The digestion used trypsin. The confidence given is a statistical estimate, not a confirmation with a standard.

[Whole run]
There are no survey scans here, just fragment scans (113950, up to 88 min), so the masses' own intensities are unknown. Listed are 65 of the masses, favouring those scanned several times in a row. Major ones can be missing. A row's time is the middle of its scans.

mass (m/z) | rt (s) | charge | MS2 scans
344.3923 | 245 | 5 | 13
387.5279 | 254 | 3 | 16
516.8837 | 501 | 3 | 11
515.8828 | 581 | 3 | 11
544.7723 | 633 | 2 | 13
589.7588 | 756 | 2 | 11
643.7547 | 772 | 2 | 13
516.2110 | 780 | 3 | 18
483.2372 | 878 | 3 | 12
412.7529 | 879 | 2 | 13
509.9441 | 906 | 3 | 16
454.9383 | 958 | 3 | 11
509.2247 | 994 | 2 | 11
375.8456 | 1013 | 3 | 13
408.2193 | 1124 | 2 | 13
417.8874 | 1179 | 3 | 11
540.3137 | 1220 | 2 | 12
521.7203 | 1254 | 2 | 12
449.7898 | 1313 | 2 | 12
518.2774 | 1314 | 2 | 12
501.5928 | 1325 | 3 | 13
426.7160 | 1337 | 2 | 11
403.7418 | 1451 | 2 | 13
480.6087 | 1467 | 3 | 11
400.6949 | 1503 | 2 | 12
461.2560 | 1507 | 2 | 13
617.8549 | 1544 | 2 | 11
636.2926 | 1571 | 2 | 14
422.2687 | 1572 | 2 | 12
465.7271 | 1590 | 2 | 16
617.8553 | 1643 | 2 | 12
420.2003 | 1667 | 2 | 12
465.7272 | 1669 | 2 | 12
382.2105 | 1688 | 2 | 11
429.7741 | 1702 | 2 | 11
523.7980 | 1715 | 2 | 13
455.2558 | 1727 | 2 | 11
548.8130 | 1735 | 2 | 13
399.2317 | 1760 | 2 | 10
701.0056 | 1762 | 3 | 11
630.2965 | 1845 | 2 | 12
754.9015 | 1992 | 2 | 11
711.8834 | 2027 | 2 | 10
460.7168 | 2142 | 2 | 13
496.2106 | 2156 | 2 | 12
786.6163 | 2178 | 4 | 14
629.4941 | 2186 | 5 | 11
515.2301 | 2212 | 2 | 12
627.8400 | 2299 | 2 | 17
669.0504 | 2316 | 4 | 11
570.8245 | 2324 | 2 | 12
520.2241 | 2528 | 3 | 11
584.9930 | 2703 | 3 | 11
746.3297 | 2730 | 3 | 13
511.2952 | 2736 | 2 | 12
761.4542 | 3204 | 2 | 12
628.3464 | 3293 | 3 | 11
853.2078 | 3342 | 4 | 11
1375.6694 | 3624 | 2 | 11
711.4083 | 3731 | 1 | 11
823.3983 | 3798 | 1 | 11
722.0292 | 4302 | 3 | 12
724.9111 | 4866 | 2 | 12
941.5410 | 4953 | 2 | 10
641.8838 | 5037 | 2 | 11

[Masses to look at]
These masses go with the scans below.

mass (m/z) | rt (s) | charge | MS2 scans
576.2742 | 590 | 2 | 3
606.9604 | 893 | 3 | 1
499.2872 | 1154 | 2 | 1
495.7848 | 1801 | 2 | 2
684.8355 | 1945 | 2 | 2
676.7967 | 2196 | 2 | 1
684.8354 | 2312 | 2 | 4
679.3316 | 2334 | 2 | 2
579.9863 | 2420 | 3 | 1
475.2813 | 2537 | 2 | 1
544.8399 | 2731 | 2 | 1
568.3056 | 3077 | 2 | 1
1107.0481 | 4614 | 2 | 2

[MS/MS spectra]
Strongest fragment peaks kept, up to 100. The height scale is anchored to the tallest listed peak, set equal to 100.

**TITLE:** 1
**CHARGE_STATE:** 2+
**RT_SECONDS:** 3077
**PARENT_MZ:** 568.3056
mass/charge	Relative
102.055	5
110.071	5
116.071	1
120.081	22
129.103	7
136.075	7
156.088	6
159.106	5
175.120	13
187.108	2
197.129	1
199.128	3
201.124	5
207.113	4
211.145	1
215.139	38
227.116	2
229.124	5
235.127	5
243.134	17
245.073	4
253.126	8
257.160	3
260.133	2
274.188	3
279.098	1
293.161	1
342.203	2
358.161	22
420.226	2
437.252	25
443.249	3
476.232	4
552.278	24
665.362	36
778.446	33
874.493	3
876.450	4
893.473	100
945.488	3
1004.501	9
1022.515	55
What each peak is: [(175.120, "y1 +R"), (274.188, "y2 +V"), (437.252, "y3 +Y"), (552.278, "y4 +D"), (665.362, "y5 +L"), (778.446, "y6 +L"), (893.473, "y7 +D"), (1022.515, "y8 +E"), (243.134, "b2 +IE"), (358.161, "b3 +D"), (257.160, "y2-NH3"), (420.226, "y3-NH3"), (876.450, "y7-NH3"), (1004.501, "y8-H2O"), (215.139, "a2"), (279.098, "DY internal"), (342.203, "DLL internal"), (102.055, "Imm-E"), (136.075, "Imm-Y")]
Possible peptides:
1. IEDLLDYVR	secure, 99%

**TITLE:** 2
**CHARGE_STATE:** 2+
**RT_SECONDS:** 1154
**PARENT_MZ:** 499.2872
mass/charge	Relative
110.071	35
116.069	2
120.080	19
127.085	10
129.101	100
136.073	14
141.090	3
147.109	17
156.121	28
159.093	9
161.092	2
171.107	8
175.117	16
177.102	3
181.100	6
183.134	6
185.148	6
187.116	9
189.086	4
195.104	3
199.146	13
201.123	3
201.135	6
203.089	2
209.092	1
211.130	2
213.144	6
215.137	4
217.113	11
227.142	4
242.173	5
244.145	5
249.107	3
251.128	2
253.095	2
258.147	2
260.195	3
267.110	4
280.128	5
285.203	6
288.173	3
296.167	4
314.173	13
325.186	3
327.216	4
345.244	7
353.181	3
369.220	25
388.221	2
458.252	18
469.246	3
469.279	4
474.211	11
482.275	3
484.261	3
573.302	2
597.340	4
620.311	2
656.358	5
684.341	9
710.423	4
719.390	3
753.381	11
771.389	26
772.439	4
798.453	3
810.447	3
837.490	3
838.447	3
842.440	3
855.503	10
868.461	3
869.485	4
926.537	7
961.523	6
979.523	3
What each peak is: [(175.117, "y1 +R"), (369.220, "y3 +PP"), (484.261, "y4 +D"), (597.340, "y5 +L"), (710.423, "y6 +I"), (189.086, "b2 +TS"), (161.092, "a2")]
Possible peptides:
1. TSVILDPPR	favoured, 80%

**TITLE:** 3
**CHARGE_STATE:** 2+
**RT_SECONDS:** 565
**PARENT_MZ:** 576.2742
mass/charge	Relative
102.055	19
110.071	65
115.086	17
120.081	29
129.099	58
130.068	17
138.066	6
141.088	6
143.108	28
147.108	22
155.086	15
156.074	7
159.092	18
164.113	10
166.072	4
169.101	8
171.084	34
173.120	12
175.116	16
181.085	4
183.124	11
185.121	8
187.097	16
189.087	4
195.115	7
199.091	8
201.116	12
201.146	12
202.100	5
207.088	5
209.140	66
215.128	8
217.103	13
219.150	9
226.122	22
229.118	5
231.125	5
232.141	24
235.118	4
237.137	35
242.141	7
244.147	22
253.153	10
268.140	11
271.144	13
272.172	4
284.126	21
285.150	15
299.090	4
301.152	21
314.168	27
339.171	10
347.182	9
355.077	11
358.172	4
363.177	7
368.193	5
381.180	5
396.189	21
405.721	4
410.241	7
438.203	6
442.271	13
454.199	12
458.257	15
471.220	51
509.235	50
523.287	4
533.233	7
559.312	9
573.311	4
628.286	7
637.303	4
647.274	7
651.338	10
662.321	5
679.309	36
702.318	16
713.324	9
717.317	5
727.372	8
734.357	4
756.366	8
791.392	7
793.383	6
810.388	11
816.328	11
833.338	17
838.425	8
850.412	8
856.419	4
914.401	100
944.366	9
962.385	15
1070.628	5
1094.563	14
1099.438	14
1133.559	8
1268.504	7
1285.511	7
What each peak is: [(175.116, "y1 +R"), (272.172, "y2 +P"), (458.257, "y3 +W"), (702.318, "y5 +ED"), (914.401, "y7 +PD"), (237.137, "b2 +HV"), (209.140, "a2"), (102.055, "Imm-E"), (110.071, "Imm-H"), (159.092, "Imm-W")]
Possible peptides:
1. HVPDEDWPR at M+1	probable, 90%

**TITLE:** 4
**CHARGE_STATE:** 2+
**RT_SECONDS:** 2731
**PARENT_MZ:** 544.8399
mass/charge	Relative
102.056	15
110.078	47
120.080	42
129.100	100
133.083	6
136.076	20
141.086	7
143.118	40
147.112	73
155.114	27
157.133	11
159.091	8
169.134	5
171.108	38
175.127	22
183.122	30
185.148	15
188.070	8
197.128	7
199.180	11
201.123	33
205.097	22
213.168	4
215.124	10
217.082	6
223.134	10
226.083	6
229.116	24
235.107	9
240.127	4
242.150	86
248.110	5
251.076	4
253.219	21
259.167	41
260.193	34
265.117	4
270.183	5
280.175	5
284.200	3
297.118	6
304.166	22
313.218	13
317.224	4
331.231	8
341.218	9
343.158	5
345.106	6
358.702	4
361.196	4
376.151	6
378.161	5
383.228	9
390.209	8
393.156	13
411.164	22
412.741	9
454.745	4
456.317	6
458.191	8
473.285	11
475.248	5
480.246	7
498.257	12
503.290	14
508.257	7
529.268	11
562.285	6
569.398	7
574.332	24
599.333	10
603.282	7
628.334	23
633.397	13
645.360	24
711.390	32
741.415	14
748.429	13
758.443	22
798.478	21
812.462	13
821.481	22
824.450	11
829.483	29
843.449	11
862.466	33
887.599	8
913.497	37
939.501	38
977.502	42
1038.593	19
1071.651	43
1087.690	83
What each peak is: [(147.112, "y1 +K"), (260.193, "y2 +L"), (331.231, "y3 +A"), (821.481, "y7"), (383.228, "b3 +[+26.0157]-KLD"), (645.360, "b5 +YV"), (758.443, "b6 +L"), (829.483, "b7 +A"), (529.268, "b4-NH3"), (628.334, "b5-NH3"), (741.415, "b6-NH3"), (812.462, "b7-NH3"), (136.076, "Imm-Y")]
Possible peptides:
1. [+26.0157]-KLDYVLALK	uncertain, 50%

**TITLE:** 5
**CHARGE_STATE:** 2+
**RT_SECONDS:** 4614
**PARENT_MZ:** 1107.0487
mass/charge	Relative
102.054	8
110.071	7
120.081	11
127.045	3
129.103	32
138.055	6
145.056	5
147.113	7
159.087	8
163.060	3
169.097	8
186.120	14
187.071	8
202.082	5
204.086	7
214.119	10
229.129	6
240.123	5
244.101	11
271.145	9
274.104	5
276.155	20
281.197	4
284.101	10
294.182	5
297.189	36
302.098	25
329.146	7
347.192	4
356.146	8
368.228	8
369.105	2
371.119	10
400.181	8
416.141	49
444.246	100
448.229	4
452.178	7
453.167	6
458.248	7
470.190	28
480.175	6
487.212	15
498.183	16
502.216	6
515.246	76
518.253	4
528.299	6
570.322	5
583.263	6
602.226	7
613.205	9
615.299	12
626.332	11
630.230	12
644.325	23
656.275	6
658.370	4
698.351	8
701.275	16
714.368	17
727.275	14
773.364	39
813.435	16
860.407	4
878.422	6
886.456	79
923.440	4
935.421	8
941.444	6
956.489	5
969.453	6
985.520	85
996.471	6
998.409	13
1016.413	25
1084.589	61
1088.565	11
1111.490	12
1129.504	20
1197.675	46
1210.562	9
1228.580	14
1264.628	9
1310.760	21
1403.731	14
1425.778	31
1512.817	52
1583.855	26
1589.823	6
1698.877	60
What each peak is: [(276.155, "y2 +KE"), (347.192, "y3 +A"), (444.246, "y4 +P"), (644.325, "y6 +EA"), (773.364, "y7 +E"), (886.456, "y8 +L"), (985.520, "y9 +V"), (1084.589, "y10 +V"), (1197.675, "y11 +L"), (1310.760, "y12 +L"), (1425.778, "y13 +D"), (1512.817, "y14 +S"), (1583.855, "y15 +A"), (1698.877, "y16 +D"), (956.489, "y18^2 +NV"), (302.098, "b3 +DGE"), (416.141, "b4 +N"), (630.230, "b6 +VD"), (701.275, "b7 +A"), (1016.413, "b10 +SDL"), (1129.504, "b11 +L"), (1228.580, "b12 +V"), (498.183, "b5-NH3"), (613.205, "b6-NH3"), (998.409, "b10-H2O"), (1111.490, "b11-H2O"), (1210.562, "b12-H2O"), (274.104, "a3"), (169.097, "AP internal"), (187.071, "GE internal"), (214.119, "NV internal"), (329.146, "NVD internal"), (368.228, "APAK internal"), (400.181, "GENV internal"), (102.054, "Imm-E")]
Possible peptides:
1. DGENVDASDLLVVLEEAPAKE	secure, 99%

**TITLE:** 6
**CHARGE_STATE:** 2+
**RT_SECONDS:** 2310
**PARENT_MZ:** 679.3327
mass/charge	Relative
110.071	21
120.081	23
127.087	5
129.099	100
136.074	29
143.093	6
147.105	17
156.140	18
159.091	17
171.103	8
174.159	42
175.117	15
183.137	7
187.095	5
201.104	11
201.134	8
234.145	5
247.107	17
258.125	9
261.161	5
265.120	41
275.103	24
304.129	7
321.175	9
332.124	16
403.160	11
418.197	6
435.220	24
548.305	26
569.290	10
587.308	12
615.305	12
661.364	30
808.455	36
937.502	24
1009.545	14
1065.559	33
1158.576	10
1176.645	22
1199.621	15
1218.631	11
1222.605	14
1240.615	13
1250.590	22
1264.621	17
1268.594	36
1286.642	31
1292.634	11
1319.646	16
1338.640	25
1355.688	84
What each peak is: [(234.145, "y2 +SK"), (321.175, "y3 +S"), (435.220, "y4 +N"), (548.305, "y5 +I"), (808.455, "y7 +FL"), (937.502, "y8 +E"), (1065.559, "y10 +GA"), (418.197, "y4-NH3"), (275.103, "b2-H2O"), (332.124, "b3-H2O"), (403.160, "b4-H2O"), (265.120, "a2"), (120.081, "Imm-F"), (136.074, "Imm-Y")]
Possible peptides:
1. EYGAEFLINSSK	secure, 99%

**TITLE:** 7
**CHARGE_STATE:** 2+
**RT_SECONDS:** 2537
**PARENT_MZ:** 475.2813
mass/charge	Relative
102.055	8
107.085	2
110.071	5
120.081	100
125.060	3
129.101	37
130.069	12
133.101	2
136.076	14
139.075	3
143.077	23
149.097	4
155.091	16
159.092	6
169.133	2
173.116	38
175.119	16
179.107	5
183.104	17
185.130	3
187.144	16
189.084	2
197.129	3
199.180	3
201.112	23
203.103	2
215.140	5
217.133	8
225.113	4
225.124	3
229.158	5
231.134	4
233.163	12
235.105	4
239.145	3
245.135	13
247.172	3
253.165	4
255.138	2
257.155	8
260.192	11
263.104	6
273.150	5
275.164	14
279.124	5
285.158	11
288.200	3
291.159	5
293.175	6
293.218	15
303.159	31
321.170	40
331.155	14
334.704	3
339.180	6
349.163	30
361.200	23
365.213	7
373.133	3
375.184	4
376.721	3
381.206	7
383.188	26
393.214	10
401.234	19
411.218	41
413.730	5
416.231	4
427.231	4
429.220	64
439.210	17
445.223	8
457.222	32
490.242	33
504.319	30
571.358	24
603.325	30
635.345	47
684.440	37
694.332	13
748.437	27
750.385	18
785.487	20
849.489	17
What each peak is: [(175.119, "y1 +R"), (288.200, "y2 +L"), (635.345, "y5 +SM[+15.9949]L"), (748.437, "y6 +I"), (849.489, "y7 +T"), (401.234, "b4"), (684.440, "y6-CH4SO"), (785.487, "y7-CH4SO"), (416.231, "y7-H2O^2")]
Possible peptides:
1. VTISM[+15.9949]LLR at M+1	outside chance, 35%
2. VTLSM[+15.9949]ILR at M+1	outside chance, 35%
Leucine and isoleucine cannot be told apart here.

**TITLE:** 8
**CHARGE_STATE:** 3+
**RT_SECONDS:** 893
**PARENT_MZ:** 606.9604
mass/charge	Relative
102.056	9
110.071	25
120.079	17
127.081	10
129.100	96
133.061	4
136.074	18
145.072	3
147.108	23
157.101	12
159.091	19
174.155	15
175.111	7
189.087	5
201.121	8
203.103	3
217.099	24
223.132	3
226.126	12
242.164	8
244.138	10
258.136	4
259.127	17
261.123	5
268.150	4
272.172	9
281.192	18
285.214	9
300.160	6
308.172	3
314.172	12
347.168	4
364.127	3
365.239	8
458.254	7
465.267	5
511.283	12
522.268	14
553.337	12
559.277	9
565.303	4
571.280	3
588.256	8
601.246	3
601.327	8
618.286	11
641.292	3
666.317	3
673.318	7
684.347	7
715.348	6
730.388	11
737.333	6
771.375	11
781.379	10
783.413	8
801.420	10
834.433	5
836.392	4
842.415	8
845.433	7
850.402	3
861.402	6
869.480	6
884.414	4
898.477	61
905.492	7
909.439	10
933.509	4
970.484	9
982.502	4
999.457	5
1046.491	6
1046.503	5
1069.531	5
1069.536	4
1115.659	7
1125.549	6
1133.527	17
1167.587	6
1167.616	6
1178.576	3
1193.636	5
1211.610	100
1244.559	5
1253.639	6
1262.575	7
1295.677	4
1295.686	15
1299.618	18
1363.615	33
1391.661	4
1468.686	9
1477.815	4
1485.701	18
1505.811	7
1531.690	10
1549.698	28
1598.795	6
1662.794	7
What each peak is: [(565.303, "y5"), (781.379, "y7 +ES"), (909.439, "y8 +Q"), (1046.491, "y9 +H"), (1133.527, "y10 +S"), (1262.575, "y11 +E"), (1363.615, "y12 +T"), (1549.698, "y13 +W"), (1662.794, "y14 +I"), (201.121, "y2-NH3"), (845.433, "y8-CH4SO"), (1069.531, "y10-CH4SO"), (1244.559, "y11-H2O"), (1299.618, "y12-CH4SO"), (673.318, "y12-H2O^2"), (1485.701, "y13-CH4SO"), (1531.690, "y13-H2O"), (1598.795, "y14-CH4SO"), (129.100, "a2"), (102.056, "Imm-E"), (110.071, "Imm-H"), (159.091, "Imm-W")]
Possible peptides:
1. GVIWTESHQESSM[+15.9949]LAK	secure, 99%
Apparently also in the isolation window: GIPYVVTHDGR (2+), giving y3 347.168, y6 684.347, y7 783.413, b9 982.502

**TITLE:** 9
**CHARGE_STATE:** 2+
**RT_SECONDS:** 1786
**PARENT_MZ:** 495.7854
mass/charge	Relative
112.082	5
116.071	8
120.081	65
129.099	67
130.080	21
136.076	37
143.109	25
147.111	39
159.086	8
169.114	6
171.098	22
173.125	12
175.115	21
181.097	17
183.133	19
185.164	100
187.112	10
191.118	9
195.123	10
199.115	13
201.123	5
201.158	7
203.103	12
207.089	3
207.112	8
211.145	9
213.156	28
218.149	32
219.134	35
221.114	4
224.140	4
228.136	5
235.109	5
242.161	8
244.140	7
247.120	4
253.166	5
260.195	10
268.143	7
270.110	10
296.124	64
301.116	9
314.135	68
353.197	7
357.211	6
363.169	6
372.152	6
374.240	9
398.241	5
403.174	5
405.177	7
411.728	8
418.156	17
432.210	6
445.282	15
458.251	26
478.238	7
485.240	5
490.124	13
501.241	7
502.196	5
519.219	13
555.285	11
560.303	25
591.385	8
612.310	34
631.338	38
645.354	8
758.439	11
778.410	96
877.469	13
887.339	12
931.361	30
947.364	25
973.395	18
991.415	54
What each peak is: [(147.111, "y1 +K"), (260.195, "y2 +I"), (374.240, "y3 +N"), (445.282, "y4 +A"), (560.303, "y5 +D"), (631.338, "y6 +A"), (778.410, "y7 +F"), (877.469, "y8 +V"), (213.156, "b2 +LV"), (357.211, "y3-NH3"), (185.164, "a2"), (372.152, "ADAN internal"), (405.177, "FADA internal"), (120.081, "Imm-F")]
Possible peptides:
1. LVFADANIK	secure, 98%

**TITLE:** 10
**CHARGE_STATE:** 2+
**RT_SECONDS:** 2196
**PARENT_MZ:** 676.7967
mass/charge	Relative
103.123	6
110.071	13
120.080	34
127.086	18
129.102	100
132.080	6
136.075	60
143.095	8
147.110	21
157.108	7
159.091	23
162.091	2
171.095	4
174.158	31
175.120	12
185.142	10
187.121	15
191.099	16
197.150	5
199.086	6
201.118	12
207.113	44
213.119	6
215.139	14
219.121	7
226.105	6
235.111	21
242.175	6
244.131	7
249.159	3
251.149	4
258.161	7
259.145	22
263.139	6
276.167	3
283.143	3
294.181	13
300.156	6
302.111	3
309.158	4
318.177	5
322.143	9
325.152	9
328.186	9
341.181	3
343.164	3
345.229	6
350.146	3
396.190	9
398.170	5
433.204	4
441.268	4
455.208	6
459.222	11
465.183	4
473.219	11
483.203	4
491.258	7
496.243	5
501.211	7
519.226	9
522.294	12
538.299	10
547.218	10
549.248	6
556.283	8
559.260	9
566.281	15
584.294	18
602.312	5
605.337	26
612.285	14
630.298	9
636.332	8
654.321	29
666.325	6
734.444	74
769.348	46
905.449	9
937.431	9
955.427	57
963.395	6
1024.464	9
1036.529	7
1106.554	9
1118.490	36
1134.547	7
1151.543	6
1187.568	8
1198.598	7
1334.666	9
What each peak is: [(175.120, "y1 +R"), (276.167, "y2 +T"), (491.258, "y4 +NT"), (654.321, "y5 +Y"), (769.348, "y6 +D"), (955.427, "y7 +W"), (1118.490, "y8 +Y"), (235.111, "b2 +SF"), (398.170, "b3 +Y"), (157.108, "y1-H2O"), (207.113, "a2"), (120.080, "Imm-F"), (136.075, "Imm-Y"), (159.091, "Imm-W")]
Possible peptides:
1. SFYWDYNTTR	secure, 99%

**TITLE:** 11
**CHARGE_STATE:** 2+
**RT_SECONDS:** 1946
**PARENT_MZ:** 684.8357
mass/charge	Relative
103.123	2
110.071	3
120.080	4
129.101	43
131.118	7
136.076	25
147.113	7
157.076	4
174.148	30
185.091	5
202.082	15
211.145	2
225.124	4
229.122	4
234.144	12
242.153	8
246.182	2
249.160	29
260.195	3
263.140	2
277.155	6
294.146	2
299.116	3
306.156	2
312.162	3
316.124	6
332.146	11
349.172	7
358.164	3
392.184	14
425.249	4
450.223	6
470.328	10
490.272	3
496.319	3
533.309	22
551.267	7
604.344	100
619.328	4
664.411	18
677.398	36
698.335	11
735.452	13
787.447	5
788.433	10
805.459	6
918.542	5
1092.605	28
What each peak is: [(147.113, "y1 +K"), (234.144, "y2 +S"), (349.172, "y3 +N[+0.9840]"), (450.223, "y4 +T"), (551.267, "y5 +T"), (698.335, "y6 +F"), (202.082, "b2 +NS"), (316.124, "b3 +N"), (129.101, "y1-H2O"), (332.146, "y3-NH3"), (120.080, "Imm-F")]
Possible peptides:
1. NSNIELFTTN[+0.9840]SK	probable, 90%

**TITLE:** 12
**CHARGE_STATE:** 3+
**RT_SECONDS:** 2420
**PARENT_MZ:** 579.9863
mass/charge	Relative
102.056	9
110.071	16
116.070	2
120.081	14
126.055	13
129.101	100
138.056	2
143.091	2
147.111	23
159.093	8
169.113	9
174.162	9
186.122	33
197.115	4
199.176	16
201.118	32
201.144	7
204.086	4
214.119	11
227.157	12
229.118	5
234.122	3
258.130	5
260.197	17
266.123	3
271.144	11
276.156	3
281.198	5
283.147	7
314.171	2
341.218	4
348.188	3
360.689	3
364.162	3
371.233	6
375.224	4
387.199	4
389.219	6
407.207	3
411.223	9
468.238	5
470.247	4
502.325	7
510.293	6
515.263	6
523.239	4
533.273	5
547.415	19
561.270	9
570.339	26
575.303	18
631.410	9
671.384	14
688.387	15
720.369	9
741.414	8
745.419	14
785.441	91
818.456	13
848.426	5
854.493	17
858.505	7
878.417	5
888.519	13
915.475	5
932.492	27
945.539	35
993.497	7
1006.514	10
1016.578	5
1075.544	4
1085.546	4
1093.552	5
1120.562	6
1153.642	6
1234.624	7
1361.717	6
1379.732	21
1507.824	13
What each peak is: [(147.111, "y1 +K"), (260.197, "y2 +L"), (502.325, "y4 +IE"), (888.519, "y7 +SWL"), (1016.578, "y8 +Q"), (1153.642, "y9 +H"), (1379.732, "y11 +PE"), (1507.824, "y12 +K"), (229.118, "b2 +DL"), (720.369, "b6"), (360.689, "b6^2"), (848.426, "b7 +Q"), (468.238, "b8^2 +S"), (561.270, "b9^2 +W"), (1234.624, "b10 +L"), (129.101, "y1-H2O"), (371.233, "y3-H2O"), (1361.717, "y11-H2O"), (745.419, "y12-H2O^2"), (364.162, "PEH internal"), (515.263, "QSWL internal"), (102.056, "Imm-E"), (110.071, "Imm-H"), (159.093, "Imm-W")]
Possible peptides:
1. DLKPEHQSWLIELK at M+2	secure, 99%

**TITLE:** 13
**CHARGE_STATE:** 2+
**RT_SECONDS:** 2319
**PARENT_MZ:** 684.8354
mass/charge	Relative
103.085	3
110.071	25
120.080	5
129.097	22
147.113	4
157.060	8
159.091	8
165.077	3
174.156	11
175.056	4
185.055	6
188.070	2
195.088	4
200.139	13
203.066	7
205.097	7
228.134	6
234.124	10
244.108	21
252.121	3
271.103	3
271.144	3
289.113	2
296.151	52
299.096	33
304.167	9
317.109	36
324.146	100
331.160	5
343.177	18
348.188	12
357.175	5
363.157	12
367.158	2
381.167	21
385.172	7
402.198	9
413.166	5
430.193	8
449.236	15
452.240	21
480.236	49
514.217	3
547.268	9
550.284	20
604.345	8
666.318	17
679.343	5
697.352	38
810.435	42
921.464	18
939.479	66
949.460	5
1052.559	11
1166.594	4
What each peak is: [(147.113, "y1 +K"), (348.188, "y3 +NS"), (449.236, "y4 +T"), (550.284, "y5 +T"), (697.352, "y6 +F"), (810.435, "y7 +L"), (939.479, "y8 +E"), (1052.559, "y9 +I"), (1166.594, "y10 +N"), (203.066, "b2 +N[+0.9840]S"), (317.109, "b3 +N"), (430.193, "b4 +I"), (331.160, "y3-NH3"), (679.343, "y6-H2O"), (921.464, "y8-H2O"), (185.055, "b2-H2O"), (299.096, "b3-H2O"), (413.166, "b4-NH3"), (289.113, "a3"), (402.198, "a4"), (200.139, "NI-CO internal"), (228.134, "NI internal"), (357.175, "NIE internal"), (120.080, "Imm-F")]
Possible peptides:
1. N[+0.9840]SNIELFTTNSK	probable, 95%

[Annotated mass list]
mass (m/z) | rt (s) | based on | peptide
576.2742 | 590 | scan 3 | HVPDEDWPR at M+1
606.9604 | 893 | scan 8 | GVIWTESHQESSM[+15.9949]LAK
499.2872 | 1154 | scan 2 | TSVILDPPR (uncertain)
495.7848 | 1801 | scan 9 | LVFADANIK
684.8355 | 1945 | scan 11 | NSNIELFTTN[+0.9840]SK
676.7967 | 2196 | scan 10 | SFYWDYNTTR
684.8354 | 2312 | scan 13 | N[+0.9840]SNIELFTTNSK
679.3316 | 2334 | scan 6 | EYGAEFLINSSK
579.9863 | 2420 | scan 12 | DLKPEHQSWLIELK at M+2
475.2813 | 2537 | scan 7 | VTISM[+15.9949]LLR at M+1 (only a guess)
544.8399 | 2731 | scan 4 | [+26.0157]-KLDYVLALK (uncertain)
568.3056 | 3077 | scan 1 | IEDLLDYVR
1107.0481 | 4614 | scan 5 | DGENVDASDLLVVLEEAPAKE